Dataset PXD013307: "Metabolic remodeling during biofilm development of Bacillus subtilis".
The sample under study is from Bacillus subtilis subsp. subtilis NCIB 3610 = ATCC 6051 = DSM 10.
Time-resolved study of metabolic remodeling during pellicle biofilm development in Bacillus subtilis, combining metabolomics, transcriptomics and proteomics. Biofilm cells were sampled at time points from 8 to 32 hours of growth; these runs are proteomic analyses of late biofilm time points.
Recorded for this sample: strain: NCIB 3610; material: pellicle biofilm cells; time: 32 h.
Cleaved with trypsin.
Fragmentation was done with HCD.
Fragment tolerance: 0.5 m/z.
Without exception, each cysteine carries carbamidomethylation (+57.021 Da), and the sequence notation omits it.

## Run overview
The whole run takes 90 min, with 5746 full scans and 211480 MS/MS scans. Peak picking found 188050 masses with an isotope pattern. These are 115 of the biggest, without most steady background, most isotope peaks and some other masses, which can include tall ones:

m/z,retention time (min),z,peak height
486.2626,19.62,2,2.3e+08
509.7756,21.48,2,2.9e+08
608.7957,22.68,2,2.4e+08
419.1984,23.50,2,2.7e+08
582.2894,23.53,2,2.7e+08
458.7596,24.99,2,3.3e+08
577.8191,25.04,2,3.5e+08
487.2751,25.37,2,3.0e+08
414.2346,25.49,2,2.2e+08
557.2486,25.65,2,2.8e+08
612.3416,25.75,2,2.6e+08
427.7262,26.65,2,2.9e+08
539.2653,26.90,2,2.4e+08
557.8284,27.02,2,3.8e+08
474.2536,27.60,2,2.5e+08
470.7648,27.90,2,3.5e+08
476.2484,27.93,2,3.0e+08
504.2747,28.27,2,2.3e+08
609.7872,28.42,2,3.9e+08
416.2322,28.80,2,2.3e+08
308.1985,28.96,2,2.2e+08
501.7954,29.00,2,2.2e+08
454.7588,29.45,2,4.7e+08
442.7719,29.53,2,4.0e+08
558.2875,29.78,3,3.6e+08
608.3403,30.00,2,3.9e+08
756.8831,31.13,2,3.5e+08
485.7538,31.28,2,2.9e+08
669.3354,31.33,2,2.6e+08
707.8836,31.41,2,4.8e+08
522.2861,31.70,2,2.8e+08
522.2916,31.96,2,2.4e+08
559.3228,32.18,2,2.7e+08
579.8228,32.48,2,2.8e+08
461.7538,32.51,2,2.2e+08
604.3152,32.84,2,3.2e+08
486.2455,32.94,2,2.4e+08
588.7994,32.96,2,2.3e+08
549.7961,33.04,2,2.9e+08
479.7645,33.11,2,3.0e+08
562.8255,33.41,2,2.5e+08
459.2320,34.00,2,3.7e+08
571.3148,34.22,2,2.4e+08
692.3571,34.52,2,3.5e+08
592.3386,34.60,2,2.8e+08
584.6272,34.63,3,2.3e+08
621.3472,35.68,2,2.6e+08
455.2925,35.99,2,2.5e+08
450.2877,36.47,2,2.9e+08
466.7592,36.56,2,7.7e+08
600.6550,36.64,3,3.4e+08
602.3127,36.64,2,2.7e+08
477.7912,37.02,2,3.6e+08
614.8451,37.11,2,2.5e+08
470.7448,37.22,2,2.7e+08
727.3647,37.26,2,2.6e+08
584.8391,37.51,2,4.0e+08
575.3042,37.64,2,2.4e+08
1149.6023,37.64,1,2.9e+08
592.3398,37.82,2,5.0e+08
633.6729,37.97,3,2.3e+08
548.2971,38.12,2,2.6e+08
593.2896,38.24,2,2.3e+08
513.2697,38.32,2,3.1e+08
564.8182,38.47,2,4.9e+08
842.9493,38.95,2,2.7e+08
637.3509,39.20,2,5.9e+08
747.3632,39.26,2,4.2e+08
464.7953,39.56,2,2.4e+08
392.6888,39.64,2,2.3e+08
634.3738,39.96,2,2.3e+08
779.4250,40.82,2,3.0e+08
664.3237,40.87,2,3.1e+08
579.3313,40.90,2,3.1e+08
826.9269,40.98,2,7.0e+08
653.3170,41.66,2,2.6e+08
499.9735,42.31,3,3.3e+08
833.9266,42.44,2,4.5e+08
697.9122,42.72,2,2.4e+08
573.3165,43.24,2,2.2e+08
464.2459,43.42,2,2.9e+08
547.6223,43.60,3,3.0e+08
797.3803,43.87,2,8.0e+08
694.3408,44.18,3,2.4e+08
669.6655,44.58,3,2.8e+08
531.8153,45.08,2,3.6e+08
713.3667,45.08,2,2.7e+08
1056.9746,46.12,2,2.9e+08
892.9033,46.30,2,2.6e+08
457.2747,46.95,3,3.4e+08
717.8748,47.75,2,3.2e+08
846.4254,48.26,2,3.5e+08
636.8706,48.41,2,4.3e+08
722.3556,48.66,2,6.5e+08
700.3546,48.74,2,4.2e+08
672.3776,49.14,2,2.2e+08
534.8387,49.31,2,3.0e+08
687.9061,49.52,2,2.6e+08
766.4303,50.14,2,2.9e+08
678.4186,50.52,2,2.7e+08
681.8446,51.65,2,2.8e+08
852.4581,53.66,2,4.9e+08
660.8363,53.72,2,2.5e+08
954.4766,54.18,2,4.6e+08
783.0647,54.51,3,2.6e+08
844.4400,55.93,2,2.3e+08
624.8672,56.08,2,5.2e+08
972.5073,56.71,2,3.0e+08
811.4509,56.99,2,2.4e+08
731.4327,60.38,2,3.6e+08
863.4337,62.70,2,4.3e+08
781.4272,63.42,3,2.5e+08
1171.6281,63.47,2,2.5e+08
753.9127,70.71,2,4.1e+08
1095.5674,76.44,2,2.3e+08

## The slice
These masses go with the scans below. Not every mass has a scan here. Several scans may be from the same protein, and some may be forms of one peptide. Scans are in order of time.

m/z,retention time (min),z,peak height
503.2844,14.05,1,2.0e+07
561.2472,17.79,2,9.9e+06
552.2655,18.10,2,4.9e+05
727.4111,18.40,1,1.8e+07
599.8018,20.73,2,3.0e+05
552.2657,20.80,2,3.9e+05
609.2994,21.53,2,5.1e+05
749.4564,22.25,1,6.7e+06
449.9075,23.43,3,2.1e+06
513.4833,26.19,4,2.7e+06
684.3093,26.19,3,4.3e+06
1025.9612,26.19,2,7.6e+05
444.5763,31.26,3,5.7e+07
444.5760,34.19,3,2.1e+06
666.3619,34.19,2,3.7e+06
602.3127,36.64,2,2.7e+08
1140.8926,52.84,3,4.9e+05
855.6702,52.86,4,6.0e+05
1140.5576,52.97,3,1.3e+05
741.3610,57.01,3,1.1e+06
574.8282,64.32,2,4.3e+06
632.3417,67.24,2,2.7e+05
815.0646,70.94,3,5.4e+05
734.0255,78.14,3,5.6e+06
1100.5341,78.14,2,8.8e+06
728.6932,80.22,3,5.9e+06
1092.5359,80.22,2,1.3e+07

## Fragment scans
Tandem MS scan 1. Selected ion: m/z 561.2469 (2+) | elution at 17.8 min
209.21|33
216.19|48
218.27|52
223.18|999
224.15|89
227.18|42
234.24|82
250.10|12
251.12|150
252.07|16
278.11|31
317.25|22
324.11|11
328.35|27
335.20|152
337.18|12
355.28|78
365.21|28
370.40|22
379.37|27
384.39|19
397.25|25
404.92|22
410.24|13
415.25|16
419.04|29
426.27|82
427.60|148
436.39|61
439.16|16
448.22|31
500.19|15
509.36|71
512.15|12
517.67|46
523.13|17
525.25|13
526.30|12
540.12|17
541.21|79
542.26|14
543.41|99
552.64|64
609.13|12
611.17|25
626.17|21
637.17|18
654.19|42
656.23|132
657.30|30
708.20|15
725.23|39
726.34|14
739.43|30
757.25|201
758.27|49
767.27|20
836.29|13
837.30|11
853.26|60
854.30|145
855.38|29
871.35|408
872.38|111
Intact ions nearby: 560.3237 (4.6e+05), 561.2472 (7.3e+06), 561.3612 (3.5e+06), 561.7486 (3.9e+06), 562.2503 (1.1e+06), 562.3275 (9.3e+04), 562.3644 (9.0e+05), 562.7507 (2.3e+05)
Best candidate: SYNTDDAHAK (99%)
Annotated peaks: y2 at 218.27; a2 at 223.18; b2 at 251.12; y3 at 355.28; b3 at 365.21; y4 at 426.27; b4-H2O at 448.22; y5 at 541.21; y5 13C at 542.26; y6 at 656.23; y6 13C at 657.30; y7 at 757.25; y7 13C at 758.27; y8-NH3 at 854.30; y8-NH3 13C at 855.38; y8 at 871.35; y8 13C at 872.38

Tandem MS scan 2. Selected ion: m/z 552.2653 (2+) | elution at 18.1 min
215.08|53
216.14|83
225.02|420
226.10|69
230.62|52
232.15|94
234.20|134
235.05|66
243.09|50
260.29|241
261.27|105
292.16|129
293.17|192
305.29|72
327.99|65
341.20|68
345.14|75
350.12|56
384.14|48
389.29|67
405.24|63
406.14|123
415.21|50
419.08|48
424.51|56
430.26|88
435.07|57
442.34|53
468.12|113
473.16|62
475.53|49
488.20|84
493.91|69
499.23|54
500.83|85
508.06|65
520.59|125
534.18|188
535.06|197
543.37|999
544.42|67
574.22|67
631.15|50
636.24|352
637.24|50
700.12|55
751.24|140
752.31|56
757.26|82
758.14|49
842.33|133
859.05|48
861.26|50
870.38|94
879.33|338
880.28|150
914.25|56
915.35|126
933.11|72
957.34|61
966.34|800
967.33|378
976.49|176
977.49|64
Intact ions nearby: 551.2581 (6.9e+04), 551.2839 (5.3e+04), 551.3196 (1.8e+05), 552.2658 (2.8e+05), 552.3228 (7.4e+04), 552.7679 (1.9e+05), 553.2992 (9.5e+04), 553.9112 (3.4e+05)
Best candidate: HSQDYQIGR (99%)
Annotated peaks: y2-NH3 at 215.08; b2 at 225.02; y2 at 232.15; y3 at 345.14; b4 at 468.12; y4 at 473.16; p-H2O++ at 543.37; b5 at 631.15; y5 at 636.24; y5 13C at 637.24; y6 at 751.24; y6 13C at 752.31; y7-H2O at 861.26; y7 at 879.33; y7 13C at 880.28; y8 at 966.34; y8 13C at 967.33

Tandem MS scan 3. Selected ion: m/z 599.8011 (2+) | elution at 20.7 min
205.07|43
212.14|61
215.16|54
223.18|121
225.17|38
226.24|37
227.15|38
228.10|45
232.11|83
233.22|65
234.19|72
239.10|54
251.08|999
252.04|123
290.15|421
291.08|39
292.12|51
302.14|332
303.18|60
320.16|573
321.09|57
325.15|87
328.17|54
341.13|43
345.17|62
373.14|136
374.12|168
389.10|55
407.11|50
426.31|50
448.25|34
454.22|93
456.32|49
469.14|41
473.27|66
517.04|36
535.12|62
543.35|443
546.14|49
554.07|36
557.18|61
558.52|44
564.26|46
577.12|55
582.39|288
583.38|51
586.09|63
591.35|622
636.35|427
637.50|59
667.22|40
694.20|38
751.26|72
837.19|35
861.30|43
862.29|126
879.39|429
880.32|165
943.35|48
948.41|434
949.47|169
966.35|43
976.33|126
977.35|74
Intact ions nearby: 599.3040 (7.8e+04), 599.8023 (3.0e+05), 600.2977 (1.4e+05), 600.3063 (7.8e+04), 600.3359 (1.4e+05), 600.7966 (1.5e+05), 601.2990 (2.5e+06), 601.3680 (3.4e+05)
Relative to scan 2, the neutral mass is about 95.07 Da heavier. Shared peaks include scan 2's y2, y3, y4, y5, y6 and y7. Moved by the same mass: that scan's b2 to 320.16 (b3 here).
Best candidate: LHS[Dehydrated]QDYQIGR (90%)
Annotated peaks: y2-NH3 at 215.16; a2 at 223.18; y2 at 232.11; b2 at 251.08; a3 at 292.12; b3-H2O at 302.14; b3 at 320.16; y3-NH3 at 328.17; y3 at 345.17; b4 at 448.25; y4-NH3 at 456.32; y4 at 473.27; y9++ at 543.35; b5-NH3 at 546.14; y5 at 636.35; y5 13C at 637.50; y6 at 751.26; y7-H2O at 861.30; y7-NH3 at 862.29; y7 at 879.39; y7 13C at 880.32; y8 at 948.41

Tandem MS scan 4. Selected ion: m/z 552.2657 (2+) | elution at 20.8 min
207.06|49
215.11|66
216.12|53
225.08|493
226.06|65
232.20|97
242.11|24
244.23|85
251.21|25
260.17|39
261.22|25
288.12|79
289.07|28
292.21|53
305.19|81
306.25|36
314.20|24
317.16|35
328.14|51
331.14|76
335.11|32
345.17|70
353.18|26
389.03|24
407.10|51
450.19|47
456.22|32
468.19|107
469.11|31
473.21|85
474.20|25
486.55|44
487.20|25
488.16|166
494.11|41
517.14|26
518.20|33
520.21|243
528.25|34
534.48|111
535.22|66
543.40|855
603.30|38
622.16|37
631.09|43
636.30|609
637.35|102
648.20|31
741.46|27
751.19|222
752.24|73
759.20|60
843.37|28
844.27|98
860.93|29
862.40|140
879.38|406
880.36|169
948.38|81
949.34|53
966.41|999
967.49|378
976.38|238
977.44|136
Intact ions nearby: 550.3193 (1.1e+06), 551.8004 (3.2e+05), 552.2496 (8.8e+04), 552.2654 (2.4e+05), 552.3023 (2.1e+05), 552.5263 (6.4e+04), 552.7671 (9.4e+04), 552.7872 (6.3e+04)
The same precursor as scan 2, but 3 min later. Shared peaks include scan 2's b4, y2, y3, y4, y5, y6, y7 and y8.
Best candidate: HSQDYQIGR (99%)
Annotated peaks: b2-H2O at 207.06; y2-NH3 at 215.11; b2 at 225.08; y2 at 232.20; y3-NH3 at 328.14; b3-H2O at 335.11; y3 at 345.17; b3 at 353.18; b4-H2O at 450.19; y4-NH3 at 456.22; b4 at 468.19; b4 13C at 469.11; y4 at 473.21; y4 13C at 474.20; p-H2O++ at 543.40; y5 at 636.30; y5 13C at 637.35; y6 at 751.19; y6 13C at 752.24; b6 at 759.20; y7-NH3 at 862.40; y7 at 879.38; y7 13C at 880.36; y8-H2O at 948.38; y8 at 966.41; y8 13C at 967.49

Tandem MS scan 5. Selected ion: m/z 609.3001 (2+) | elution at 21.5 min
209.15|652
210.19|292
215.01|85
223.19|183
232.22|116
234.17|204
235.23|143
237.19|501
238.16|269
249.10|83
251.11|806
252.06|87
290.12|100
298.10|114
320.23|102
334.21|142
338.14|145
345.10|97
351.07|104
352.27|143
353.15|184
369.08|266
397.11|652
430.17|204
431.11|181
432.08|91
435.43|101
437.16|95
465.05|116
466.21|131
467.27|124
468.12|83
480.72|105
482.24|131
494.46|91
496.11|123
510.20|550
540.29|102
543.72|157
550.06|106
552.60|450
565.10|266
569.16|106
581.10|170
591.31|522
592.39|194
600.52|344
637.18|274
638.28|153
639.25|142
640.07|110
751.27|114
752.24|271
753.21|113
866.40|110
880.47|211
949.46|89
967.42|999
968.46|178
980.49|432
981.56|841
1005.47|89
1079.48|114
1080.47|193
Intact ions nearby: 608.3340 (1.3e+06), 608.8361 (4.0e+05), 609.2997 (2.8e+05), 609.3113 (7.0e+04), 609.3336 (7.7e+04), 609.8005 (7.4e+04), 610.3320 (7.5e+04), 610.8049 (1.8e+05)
Compared with scan 3, this peptide measures about 19.00 Da heavier. Recurring here: scan 3's b2, y2 and y3. Moved by the same mass, divided by the ion's charge: scan 3's y8 to 967.42, y9++ to 552.60.
Best candidate: LHSQDYQ[Deamidated]IGR (95%)
Annotated peaks: a2 at 223.19; y2 at 232.22; b2 at 251.11; b3-H2O at 320.23; b3 at 338.14; y3 at 345.10; b4 at 466.21; y9++ at 552.60; b5 at 581.10; p-H2O++ at 600.52; y5 at 637.18; y6 at 752.24; y6 13C at 753.21; y7 at 880.47; y8 at 967.42

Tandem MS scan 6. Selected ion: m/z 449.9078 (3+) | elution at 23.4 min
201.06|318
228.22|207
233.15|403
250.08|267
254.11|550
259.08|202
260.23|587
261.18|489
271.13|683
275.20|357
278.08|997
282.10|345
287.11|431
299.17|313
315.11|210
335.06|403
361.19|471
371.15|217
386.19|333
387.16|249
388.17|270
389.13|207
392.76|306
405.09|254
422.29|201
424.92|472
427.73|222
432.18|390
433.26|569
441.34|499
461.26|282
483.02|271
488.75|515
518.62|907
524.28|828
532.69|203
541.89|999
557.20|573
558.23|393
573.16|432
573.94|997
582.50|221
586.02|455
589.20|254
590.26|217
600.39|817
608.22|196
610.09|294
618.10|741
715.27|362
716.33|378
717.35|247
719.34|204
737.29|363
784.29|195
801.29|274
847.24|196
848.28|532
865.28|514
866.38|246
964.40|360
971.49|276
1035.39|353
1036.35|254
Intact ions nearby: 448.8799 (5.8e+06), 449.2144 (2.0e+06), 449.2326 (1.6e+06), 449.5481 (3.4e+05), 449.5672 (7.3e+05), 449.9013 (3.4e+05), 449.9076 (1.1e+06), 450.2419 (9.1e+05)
Best candidate: IAQAVQEM[Oxidation]WKK (50%) / LAQAVQEM[Oxidation]WKK (50%)
These differ only by I and L, which have the same mass.
Annotated peaks (best match): y2 at 275.20; b7++ at 371.15; y6++ at 433.26; y3 at 461.26; y7++ at 483.02; y8++ at 518.62; y9++ at 582.50; y4 at 608.22; y10++ at 618.10; y5 at 737.29; y6 at 865.28; y6 13C at 866.38; y7 at 964.40; y8 at 1035.39; y8 13C at 1036.35

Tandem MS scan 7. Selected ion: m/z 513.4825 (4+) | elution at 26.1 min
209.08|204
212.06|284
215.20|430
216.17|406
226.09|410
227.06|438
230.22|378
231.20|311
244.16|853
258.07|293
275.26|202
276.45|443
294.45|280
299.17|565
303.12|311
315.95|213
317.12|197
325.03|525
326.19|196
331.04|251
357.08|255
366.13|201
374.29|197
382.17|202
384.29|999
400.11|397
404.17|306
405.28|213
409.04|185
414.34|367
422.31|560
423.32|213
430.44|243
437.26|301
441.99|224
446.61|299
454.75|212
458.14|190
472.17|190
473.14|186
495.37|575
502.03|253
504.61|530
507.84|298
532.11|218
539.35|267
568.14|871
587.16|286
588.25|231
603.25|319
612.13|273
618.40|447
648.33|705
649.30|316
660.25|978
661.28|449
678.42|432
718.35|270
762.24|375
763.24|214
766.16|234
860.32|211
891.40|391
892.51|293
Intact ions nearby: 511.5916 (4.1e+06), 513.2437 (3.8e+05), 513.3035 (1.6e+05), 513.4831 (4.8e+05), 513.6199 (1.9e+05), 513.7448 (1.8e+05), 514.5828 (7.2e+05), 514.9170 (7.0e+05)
Best candidate: DKDGGNNDTGWENPEFKK (99%)
Annotated peaks: b2 at 244.16; y2-NH3 at 258.07; y2 at 275.26; a3 at 331.04; y3-H2O at 404.17; y3 at 422.31; y3 13C at 423.32; y8++ at 539.35; y9++ at 568.14; b6 at 587.16; y10++ at 618.40; y5 at 648.33; y5 13C at 649.30; y6 at 762.24; y6 13C at 763.24; y7 at 891.40

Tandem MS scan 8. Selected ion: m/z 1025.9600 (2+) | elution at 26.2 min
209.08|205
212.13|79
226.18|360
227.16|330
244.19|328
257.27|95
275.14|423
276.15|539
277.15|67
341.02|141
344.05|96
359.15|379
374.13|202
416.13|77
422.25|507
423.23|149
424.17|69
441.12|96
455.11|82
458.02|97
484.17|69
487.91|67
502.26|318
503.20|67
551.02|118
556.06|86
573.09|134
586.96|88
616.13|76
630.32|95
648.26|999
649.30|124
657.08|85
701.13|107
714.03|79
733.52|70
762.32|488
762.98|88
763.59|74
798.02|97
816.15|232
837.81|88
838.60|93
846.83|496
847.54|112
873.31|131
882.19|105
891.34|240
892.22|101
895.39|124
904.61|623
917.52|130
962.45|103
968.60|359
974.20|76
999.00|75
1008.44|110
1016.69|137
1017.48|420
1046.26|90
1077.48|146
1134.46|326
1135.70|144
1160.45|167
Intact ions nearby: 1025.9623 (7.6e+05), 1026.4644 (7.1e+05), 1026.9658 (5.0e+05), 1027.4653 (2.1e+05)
The same neutral mass as scan 7, in a different charge state and at about the same time. Shared peaks include that scan's b2, b6, y2, y3, y5, y6 and y7.
Best candidate: DKDGGNNDTGWENPEFKK (99%)
Annotated peaks: b2-H2O at 226.18; b2 at 244.19; y2-H2O at 257.27; y2 at 275.14; b3-H2O at 341.02; b3 at 359.15; b4 at 416.13; y3 at 422.25; y3 13C at 423.23; b5-H2O at 455.11; b10++ at 487.91; y4 at 551.02; b6 at 586.96; y5-H2O at 630.32; y5 at 648.26; y5 13C at 649.30; b7 at 701.13; y6 at 762.32; b8 at 816.15; y15++ at 846.83; y7-H2O at 873.31; y7 at 891.34; y7 13C at 892.22; y16++ at 904.61; y17++ at 968.60; b10 at 974.20; y8 at 1077.48; y9 at 1134.46; b11 at 1160.45

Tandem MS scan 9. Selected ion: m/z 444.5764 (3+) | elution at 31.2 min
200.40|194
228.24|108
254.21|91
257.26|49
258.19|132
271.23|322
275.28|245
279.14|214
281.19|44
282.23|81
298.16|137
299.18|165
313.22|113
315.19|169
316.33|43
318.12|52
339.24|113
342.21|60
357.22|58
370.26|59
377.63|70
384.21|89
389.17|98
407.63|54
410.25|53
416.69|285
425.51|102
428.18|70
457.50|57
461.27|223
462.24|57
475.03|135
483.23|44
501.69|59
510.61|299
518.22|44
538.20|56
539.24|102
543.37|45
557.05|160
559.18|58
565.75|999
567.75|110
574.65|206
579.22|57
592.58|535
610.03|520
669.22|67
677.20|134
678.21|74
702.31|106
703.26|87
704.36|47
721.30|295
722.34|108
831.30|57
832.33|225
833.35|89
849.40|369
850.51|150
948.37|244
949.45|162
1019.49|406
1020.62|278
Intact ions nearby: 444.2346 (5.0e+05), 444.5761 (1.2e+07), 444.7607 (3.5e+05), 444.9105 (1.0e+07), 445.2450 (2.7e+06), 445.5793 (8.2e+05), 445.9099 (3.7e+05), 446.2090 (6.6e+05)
Best candidate: IAQAVQEMWKK (50%) / LAQAVQEMWKK (50%)
These differ only by I and L, which have the same mass.
Annotated peaks (best match): y2-H2O at 257.26; y2-NH3 at 258.19; y2 at 275.28; b3 at 313.22; b4 at 384.21; y6++ at 425.51; y3 at 461.27; y3 13C at 462.24; y7++ at 475.03; b5 at 483.23; y8++ at 510.61; y9-H2O++ or y9-NH3++ at 565.75; y9++ at 574.65; y10++ at 610.03; y5 at 721.30; y5 13C at 722.34; y6 at 849.40; y6 13C at 850.51; y7 at 948.37; y7 13C at 949.45; y8 at 1019.49; y8 13C at 1020.62

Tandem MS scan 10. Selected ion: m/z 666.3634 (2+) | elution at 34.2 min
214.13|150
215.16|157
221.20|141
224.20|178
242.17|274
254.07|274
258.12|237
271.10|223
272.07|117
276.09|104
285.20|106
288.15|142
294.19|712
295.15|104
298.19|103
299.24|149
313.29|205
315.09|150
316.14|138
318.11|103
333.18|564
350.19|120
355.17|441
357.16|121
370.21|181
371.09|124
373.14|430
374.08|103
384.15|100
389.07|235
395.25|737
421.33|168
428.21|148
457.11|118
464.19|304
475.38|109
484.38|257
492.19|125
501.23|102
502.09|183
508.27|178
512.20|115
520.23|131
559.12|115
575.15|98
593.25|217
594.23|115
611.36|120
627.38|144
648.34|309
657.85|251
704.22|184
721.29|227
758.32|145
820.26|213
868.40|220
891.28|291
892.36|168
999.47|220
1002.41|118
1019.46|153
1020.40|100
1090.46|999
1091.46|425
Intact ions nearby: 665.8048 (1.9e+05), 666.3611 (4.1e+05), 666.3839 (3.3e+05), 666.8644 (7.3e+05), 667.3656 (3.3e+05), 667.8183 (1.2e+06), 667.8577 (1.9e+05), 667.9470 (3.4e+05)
Best candidate: KIAQAVQEMWK (50%) / KLAQAVQEMWK (50%)
These differ only by I and L, which have the same mass.
Annotated peaks (best match): a2 at 214.13; b2-H2O at 224.20; b2 at 242.17; a3 at 285.20; b3 at 313.29; y2 at 333.18; y3 at 464.19; b5 at 512.20; y4 at 593.25; b6 at 611.36; y5-NH3 at 704.22; y5 at 721.29; y6 at 820.26; b8 at 868.40; y7 at 891.28; y7 13C at 892.36; b9 at 999.47; y8-NH3 at 1002.41; y8 at 1019.46; y8 13C at 1020.40; y9 at 1090.46; y9 13C at 1091.46

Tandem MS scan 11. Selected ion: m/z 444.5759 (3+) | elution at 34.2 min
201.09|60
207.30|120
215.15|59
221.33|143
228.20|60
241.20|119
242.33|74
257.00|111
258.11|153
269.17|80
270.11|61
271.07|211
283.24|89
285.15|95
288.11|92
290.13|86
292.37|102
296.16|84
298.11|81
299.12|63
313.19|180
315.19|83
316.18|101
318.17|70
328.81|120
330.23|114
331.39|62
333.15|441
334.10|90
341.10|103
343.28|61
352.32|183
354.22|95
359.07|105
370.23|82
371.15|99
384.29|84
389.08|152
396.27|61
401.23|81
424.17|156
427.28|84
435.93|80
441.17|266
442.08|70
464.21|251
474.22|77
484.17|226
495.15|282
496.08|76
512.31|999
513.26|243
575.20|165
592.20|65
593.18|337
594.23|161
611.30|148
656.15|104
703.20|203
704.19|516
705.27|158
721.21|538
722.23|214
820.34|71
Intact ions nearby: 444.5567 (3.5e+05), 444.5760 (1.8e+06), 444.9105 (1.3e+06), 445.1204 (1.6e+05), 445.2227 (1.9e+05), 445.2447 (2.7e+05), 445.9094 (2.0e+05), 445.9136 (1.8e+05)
Best candidate: KIAQAVQEMWK (50%) / KLAQAVQEMWK (50%)
These differ only by I and L, which have the same mass.
Annotated peaks (best match): b4++ at 221.33; a3 at 285.15; b3-NH3 at 296.16; b3 at 313.19; y2 at 333.15; b7++ at 370.23; b4-NH3 at 424.17; b4 at 441.17; b4 13C at 442.08; y3 at 464.21; b5 at 512.31; b5 13C at 513.26; y4-H2O at 575.20; y4 at 593.18; y4 13C at 594.23; b6 at 611.30; y5 at 721.21; y5 13C at 722.23; y6 at 820.34

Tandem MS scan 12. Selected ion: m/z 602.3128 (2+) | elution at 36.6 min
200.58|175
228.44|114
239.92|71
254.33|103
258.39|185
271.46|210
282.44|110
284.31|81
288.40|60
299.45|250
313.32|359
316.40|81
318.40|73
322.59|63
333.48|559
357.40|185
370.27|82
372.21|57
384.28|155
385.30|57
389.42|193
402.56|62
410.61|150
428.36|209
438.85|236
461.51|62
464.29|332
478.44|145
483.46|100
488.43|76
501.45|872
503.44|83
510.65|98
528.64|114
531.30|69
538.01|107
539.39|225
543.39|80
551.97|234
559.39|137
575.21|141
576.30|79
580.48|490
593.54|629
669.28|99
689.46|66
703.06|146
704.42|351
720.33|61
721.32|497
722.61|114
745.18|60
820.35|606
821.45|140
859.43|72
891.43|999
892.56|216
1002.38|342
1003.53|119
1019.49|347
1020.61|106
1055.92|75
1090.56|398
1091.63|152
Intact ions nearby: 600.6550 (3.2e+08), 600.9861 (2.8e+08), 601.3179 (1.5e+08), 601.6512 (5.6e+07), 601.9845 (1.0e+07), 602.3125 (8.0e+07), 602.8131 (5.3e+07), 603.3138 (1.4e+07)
Best candidate: IAQAVQEMWK (50%) / LAQAVQEMWK (50%)
These differ only by I and L, which have the same mass.
Annotated peaks (best match): b3 at 313.32; b4 at 384.28; b4 13C at 385.30; y3 at 464.29; b5 at 483.46; y4-H2O at 575.21; p-H2O++ at 593.54; y5 at 721.32; y6 at 820.35; y6 13C at 821.45; y7 at 891.43; y7 13C at 892.56; y8 at 1019.49; y8 13C at 1020.61; y9 at 1090.56; y9 13C at 1091.63

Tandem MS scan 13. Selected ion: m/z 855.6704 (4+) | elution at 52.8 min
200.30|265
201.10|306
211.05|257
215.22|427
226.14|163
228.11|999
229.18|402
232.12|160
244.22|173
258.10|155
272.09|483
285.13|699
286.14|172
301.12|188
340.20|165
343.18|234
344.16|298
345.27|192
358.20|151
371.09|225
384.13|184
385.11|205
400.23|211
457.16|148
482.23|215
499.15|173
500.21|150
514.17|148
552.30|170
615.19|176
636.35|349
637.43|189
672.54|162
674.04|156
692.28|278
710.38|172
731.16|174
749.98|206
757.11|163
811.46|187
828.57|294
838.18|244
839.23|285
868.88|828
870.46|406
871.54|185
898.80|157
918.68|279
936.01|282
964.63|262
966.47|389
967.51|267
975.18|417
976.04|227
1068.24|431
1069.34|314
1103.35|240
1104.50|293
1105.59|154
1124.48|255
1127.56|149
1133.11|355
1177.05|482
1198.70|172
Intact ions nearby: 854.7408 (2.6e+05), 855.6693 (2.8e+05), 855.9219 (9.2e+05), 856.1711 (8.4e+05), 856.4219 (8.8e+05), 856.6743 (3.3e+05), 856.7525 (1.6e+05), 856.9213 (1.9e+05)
Relative to scan 4, the neutral mass is about 2316.14 Da heavier. The peaks in common include scan 4's y2, y5 and y8.
Best candidate: NLGVDVELDNSEWNVYIDKLHSQDYQIGR (99%)
Annotated peaks: b2-NH3 at 211.05; b2 at 228.11; y2 at 232.12; b3 at 285.13; b4 at 384.13; b5-NH3 at 482.23; b5 at 499.15; y9++ at 552.30; y5 at 636.35; y5 13C at 637.43; y14++ at 868.88; y8 at 966.47; y8 13C at 967.51; y16++ at 975.18; y17++ at 1068.24; y9 at 1103.35

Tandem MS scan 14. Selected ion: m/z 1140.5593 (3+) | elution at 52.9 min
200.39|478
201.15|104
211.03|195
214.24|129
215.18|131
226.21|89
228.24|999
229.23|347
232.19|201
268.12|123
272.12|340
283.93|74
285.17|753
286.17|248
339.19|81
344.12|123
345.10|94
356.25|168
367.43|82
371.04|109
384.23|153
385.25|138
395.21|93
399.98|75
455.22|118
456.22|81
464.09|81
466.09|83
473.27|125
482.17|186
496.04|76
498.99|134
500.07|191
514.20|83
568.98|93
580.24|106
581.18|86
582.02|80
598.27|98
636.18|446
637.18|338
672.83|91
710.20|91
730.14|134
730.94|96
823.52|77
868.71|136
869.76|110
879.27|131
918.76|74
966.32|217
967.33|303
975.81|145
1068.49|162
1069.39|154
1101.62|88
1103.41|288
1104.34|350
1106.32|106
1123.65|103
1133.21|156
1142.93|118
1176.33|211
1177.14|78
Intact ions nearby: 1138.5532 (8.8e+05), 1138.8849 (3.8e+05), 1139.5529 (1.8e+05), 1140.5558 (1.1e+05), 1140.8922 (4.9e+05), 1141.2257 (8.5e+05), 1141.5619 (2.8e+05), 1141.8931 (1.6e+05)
Same neutral mass as scan 13, at another charge and at about the same time. Shared peaks include that scan's b3, b4, y2, y5, y8, y9, y14++ and y17++.
Best candidate: NLGVDVELDNSEWNVYIDKLHSQDYQIGR (99%)
Annotated peaks: b2-NH3 at 211.03; b2 at 228.24; y2 at 232.19; b3-NH3 at 268.12; b3 at 285.17; b4 at 384.23; y4-H2O at 455.22; y4 at 473.27; b5-NH3 at 482.17; b6-H2O at 580.24; b6 at 598.27; y5 at 636.18; y11++ at 672.83; b7-NH3 at 710.20; b8-NH3 at 823.52; y14++ at 868.71; y7 at 879.27; y8 at 966.32; y17++ at 1068.49; y9 at 1103.41; y19++ at 1176.33

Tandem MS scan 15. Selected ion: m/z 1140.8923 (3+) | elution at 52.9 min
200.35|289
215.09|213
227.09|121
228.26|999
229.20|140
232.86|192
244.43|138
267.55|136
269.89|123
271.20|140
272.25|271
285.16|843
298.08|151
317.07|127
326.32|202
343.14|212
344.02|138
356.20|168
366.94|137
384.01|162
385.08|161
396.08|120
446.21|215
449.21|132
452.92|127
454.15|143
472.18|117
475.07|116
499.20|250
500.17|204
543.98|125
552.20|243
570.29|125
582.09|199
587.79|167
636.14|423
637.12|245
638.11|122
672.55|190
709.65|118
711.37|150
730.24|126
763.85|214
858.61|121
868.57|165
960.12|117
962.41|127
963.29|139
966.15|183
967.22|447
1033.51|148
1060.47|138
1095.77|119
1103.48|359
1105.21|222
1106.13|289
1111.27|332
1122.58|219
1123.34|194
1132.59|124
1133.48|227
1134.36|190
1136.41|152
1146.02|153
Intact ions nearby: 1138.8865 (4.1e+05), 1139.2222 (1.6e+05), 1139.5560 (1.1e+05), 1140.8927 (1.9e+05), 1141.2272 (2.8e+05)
Best candidate: NLGVDVELDNSEWNVYIDKLHSQDYQIGR as its M+1 isotope (90%)
Annotated peaks: y2-NH3 at 215.09; b3 at 285.16; a4 at 356.20; b5 at 499.20; y9++ at 552.20; a6 at 570.29; y5 at 636.14; y14++ at 868.57; y9 at 1103.48; y18++ at 1132.59

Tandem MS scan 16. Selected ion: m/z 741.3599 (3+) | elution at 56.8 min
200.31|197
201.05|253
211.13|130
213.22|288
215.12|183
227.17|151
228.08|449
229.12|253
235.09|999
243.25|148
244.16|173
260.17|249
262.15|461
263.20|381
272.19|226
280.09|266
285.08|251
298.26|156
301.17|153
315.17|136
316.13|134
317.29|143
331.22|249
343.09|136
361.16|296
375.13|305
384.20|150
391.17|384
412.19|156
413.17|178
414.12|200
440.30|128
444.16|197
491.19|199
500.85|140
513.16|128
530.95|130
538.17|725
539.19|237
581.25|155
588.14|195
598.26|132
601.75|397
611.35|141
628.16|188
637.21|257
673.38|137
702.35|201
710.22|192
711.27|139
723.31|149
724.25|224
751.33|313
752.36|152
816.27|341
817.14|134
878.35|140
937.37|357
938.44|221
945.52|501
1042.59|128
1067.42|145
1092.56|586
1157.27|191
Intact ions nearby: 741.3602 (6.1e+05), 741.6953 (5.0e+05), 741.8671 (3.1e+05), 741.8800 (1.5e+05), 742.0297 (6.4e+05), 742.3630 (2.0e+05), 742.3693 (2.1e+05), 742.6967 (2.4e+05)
Against scan 13, this peptide measures about 1197.59 Da lighter. Recurring here: scan 13's b2, b3 and b4.
Best candidate: NLGVDVELDNSEWNVYIDK (98%)
Annotated peaks: b2 at 228.08; y2 at 262.15; b3 at 285.08; y3 at 375.13; b4 at 384.20; y4 at 538.17; y4 13C at 539.19; b6-NH3 at 581.25; b6 at 598.26; y5 at 637.21; b7-NH3 at 710.22; y6 at 751.33; y6 13C at 752.36; y7 at 937.37; y7 13C at 938.44

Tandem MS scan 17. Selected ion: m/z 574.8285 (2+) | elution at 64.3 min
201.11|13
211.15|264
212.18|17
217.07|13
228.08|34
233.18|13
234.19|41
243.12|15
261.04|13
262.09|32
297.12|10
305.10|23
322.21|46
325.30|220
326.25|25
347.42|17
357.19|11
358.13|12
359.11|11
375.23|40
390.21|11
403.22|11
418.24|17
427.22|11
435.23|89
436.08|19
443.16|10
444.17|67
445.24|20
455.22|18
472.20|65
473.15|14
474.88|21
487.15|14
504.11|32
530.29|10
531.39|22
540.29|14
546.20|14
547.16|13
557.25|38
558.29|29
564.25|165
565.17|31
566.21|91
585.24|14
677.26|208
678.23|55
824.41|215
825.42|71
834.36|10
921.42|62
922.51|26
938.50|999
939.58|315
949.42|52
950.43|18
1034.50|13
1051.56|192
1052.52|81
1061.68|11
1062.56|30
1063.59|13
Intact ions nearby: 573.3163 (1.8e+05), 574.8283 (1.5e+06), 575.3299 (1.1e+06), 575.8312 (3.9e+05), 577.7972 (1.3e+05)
Best candidate: PINFLELFR (99%)
Annotated peaks: b2 at 211.15; y2-NH3 at 305.10; y2 at 322.21; b3 at 325.30; y3 at 435.23; y3 13C at 436.08; a4 at 444.17; b4 at 472.20; b4 13C at 473.15; a5 at 557.25; y4 at 564.25; y4 13C at 565.17; y5 at 677.26; y5 13C at 678.23; y6 at 824.41; y6 13C at 825.42; y7-NH3 at 921.42; y7-NH3 13C at 922.51; y7 at 938.50; y7 13C at 939.58; y8 at 1051.56; y8 13C at 1052.52

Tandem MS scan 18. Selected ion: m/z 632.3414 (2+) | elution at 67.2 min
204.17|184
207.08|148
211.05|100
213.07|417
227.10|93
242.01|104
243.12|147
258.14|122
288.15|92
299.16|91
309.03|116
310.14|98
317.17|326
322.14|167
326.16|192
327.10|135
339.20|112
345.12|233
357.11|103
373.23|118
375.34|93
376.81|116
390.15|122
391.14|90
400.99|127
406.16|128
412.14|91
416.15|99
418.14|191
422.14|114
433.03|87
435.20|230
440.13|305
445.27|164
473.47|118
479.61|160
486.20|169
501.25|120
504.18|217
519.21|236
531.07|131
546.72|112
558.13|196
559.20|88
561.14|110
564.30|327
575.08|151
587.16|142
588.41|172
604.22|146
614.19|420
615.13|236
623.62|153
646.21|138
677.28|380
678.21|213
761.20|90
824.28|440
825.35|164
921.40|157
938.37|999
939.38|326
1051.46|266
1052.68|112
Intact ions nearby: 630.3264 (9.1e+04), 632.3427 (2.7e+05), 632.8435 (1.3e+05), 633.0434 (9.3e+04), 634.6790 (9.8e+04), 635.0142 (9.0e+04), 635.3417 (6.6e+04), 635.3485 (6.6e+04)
Compared with scan 17, this peptide measures about 115.03 Da heavier. Recurring here: that scan's y2, y3, y4, y5, y6, y7 and y8. Shifted by that mass: that scan's b2 to 326.16 (b3 here), b3 to 440.13 (b4 here), b4 to 587.16 (b5 here).
Best candidate: DPINFLELFR (99%)
Annotated peaks: b2 at 213.07; y2 at 322.14; b3 at 326.16; y5++ at 339.20; a4 at 412.14; y3-NH3 at 418.14; b4-H2O at 422.14; y3 at 435.20; b4 at 440.13; y4 at 564.30; b5 at 587.16; y5 at 677.28; y5 13C at 678.21; y6 at 824.28; y6 13C at 825.35; y7-NH3 at 921.40; y7 at 938.37; y7 13C at 939.38; y8 at 1051.46

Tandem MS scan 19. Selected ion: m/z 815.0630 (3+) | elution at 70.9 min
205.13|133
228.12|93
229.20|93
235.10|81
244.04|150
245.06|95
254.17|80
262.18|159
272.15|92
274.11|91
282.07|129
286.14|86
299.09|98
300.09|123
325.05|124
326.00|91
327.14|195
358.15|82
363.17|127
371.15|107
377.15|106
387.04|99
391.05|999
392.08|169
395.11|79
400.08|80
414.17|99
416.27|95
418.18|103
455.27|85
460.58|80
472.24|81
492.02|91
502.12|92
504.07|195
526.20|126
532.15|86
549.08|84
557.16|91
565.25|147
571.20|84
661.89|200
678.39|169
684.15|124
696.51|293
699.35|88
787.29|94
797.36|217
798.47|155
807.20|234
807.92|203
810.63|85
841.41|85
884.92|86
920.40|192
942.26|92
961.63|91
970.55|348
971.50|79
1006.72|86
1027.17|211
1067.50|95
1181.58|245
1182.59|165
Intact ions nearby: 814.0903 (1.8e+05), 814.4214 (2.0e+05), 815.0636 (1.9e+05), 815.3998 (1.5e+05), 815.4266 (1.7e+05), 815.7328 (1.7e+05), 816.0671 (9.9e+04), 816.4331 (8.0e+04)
Best candidate: M[Oxidation]GWLGDFNDPINFLELFRDK (99%)
Annotated peaks: b2 at 205.13; y2-H2O at 244.04; y2 at 262.18; a3 at 363.17; b3 at 391.05; b3 13C at 392.08; y6-H2O++ at 395.11; y3-H2O at 400.08; y3 at 418.18; b4 at 504.07; y4 at 565.25; y5 at 678.39; y11++ at 696.51; y6 at 807.20; y7 at 920.40; y15++ at 942.26; y16++ at 970.55; y17++ at 1027.17; y8 at 1067.50; y9 at 1181.58; y9 13C at 1182.59

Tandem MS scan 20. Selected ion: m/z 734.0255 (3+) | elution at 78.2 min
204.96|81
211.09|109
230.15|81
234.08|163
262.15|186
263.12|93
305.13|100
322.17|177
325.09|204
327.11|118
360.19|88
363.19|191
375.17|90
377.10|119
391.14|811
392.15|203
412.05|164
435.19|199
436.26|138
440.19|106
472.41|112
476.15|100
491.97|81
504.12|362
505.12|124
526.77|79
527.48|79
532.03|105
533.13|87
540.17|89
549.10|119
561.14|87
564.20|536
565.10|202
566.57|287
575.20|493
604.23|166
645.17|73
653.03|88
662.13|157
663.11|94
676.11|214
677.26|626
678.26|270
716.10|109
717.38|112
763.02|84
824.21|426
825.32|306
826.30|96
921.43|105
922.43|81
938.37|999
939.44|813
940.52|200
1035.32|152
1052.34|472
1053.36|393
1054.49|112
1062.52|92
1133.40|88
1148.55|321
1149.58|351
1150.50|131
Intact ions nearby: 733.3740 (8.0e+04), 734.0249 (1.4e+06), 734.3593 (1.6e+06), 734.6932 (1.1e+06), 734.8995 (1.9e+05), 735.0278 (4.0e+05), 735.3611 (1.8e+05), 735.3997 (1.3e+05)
Against scan 19, the neutral mass is about 243.11 Da lighter. Shared peaks include that scan's b2, b3 and b4. Moved by the same mass: that scan's y4 to 322.17 (y2 here), y5 to 435.19 (y3 here), y6 to 564.20 (y4 here), y7 to 677.26 (y5 here), y8 to 824.21 (y6 here).
Best candidate: M[Oxidation]GWLGDFNDPINFLELFR (99%)
Annotated peaks: b2 at 204.96; y2 at 322.17; b3 at 391.14; b3 13C at 392.15; y3 at 435.19; a4 at 476.15; b4 at 504.12; b4 13C at 505.12; b9++ at 526.77; b5 at 561.14; y4 at 564.20; y4 13C at 565.10; b10++ or y9++ at 575.20; b6 at 676.11; y5 at 677.26; y5 13C at 678.26; y12++ at 763.02; y6 at 824.21; y7-NH3 at 921.43; y7 at 938.37; b9 at 1052.34; b9 13C at 1053.36; y9 at 1148.55

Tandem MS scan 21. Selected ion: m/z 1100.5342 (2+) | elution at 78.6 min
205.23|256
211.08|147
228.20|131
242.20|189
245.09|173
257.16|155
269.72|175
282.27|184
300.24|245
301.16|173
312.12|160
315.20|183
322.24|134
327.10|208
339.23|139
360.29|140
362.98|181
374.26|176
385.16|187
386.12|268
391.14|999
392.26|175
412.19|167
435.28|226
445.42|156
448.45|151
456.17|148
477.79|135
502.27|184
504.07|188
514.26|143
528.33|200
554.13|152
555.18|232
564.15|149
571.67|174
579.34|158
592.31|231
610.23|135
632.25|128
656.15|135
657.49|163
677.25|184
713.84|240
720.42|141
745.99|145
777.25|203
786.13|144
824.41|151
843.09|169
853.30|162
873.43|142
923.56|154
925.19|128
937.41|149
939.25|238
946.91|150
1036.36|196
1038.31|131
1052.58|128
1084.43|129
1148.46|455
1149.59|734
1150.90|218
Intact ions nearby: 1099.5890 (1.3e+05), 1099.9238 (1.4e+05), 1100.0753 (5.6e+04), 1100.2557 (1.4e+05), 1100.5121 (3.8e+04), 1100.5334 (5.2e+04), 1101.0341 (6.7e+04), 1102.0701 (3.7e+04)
Same neutral mass as scan 20, at another charge and at about the same time. Shared peaks include that scan's b4, b9, y2, y3, y4, y5, y6 and y9.
Best candidate: M[Oxidation]GWLGDFNDPINFLELFR (99%)
Annotated peaks: b2 at 205.23; y2 at 322.24; b3 at 391.14; b3 13C at 392.26; y3 at 435.28; b4 at 504.07; y4 at 564.15; y5 at 677.25; y6 at 824.41; b8 at 937.41; b9 at 1052.58; y9 at 1148.46; b10 at 1149.59

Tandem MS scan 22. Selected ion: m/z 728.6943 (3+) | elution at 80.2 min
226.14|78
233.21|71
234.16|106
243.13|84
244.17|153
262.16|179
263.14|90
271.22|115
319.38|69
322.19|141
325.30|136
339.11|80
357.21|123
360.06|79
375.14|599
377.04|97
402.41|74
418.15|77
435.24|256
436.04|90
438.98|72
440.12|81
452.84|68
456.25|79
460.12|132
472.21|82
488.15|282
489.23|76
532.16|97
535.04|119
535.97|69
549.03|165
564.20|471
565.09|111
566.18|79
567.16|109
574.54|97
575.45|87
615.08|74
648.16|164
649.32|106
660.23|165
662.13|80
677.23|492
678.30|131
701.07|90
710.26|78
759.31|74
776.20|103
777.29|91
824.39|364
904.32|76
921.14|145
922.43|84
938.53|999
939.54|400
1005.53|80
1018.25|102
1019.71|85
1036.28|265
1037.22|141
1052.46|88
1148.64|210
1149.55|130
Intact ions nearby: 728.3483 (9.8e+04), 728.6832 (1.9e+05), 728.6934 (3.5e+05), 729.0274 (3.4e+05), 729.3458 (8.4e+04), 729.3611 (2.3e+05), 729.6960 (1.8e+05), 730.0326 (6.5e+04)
Against scan 21, the neutral mass is about 15.99 Da lighter. The peaks in common include scan 21's y2, y3, y4, y5, y6 and y9. Moved by the same mass: that scan's b3 to 375.14, b4 to 488.15, b8 to 921.14, b9 to 1036.28.
Best candidate: MGWLGDFNDPINFLELFR (99%)
Annotated peaks: y2 at 322.19; y5++ at 339.11; b3 at 375.14; y3-NH3 at 418.15; y3 at 435.24; b4 at 488.15; b4 13C at 489.23; y4 at 564.20; y4 13C at 565.09; b10++ at 567.16; b6 at 660.23; y5 at 677.23; y5 13C at 678.30; y6 at 824.39; b8-NH3 at 904.32; b8 at 921.14; y7 at 938.53; y7 13C at 939.54; b17++ at 1005.53; b9 at 1036.28; b9 13C at 1037.22; y9 at 1148.64; y9 13C at 1149.55

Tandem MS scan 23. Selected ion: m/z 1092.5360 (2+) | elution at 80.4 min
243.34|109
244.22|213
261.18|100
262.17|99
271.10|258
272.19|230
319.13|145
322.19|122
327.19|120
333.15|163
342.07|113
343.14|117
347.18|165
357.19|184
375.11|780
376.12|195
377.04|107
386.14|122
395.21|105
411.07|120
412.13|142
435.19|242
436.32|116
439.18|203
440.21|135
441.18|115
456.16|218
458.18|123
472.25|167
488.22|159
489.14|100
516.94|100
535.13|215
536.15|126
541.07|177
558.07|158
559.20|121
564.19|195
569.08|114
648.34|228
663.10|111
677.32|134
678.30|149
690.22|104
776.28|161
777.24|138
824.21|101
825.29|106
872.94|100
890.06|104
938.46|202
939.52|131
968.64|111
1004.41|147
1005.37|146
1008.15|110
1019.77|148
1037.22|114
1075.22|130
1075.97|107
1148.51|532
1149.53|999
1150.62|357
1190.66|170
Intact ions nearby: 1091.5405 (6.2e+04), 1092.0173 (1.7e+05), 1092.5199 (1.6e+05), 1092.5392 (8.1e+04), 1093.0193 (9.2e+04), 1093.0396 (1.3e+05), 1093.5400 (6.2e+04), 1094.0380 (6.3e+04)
Same neutral mass as scan 22, in a different charge state and at about the same time. Recurring here: that scan's b3, b4, y2, y3, y4, y5, y7 and y9.
Best candidate: MGWLGDFNDPINFLELFR (99%)
Annotated peaks: y2 at 322.19; a3 at 347.18; b3 at 375.11; b3 13C at 376.12; y3 at 435.19; b4 at 488.22; y4 at 564.19; y5 at 677.32; y7 at 938.46; y7 13C at 939.52; y9 at 1148.51

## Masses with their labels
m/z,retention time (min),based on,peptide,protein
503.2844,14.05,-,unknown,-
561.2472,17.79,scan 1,SYNTDDAHAK,oppA
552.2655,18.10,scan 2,HSQDYQIGR,oppA
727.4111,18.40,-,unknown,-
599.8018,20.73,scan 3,LHS[Dehydrated]QDYQIGR,oppA
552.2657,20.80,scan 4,HSQDYQIGR,oppA
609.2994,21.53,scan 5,LHSQDYQ[Deamidated]IGR,oppA
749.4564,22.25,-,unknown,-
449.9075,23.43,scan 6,IAQAVQEM[Oxidation]WKK (I or L uncertain),oppA
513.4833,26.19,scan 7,DKDGGNNDTGWENPEFKK,oppA (or a close relative)
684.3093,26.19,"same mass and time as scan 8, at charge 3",DKDGGNNDTGWENPEFKK,oppA (or a close relative)
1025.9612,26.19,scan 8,DKDGGNNDTGWENPEFKK,oppA (or a close relative)
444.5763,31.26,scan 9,IAQAVQEMWKK (I or L uncertain),oppA
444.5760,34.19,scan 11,KIAQAVQEMWK (I or L uncertain),oppA
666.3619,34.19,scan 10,KIAQAVQEMWK (I or L uncertain),oppA
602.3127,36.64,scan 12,IAQAVQEMWK (I or L uncertain),oppA
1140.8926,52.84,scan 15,NLGVDVELDNSEWNVYIDKLHSQDYQIGR as its M+1 isotope,oppA
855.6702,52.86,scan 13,NLGVDVELDNSEWNVYIDKLHSQDYQIGR,oppA
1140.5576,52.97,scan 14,NLGVDVELDNSEWNVYIDKLHSQDYQIGR,oppA
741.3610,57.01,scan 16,NLGVDVELDNSEWNVYIDK,oppA
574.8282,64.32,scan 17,PINFLELFR,oppA
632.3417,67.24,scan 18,DPINFLELFR,oppA
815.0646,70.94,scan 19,M[Oxidation]GWLGDFNDPINFLELFRDK,oppA
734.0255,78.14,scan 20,M[Oxidation]GWLGDFNDPINFLELFR,oppA
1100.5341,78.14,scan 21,M[Oxidation]GWLGDFNDPINFLELFR,oppA
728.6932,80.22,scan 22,MGWLGDFNDPINFLELFR,oppA
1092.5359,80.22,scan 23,MGWLGDFNDPINFLELFR,oppA

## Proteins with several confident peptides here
- Scans 1, 2, 3, 4, 5, 6, 7, 8, 9, 10, 11, 12, 13, 14, 15, 16, 17, 18, 19, 20, 21, 22 and 23: 13 peptides of Oligopeptide-binding protein OppA (oppA, P24141). These scans cover residues 394-479 of its 545 residues. 1 of the peptides could also come from a close relative.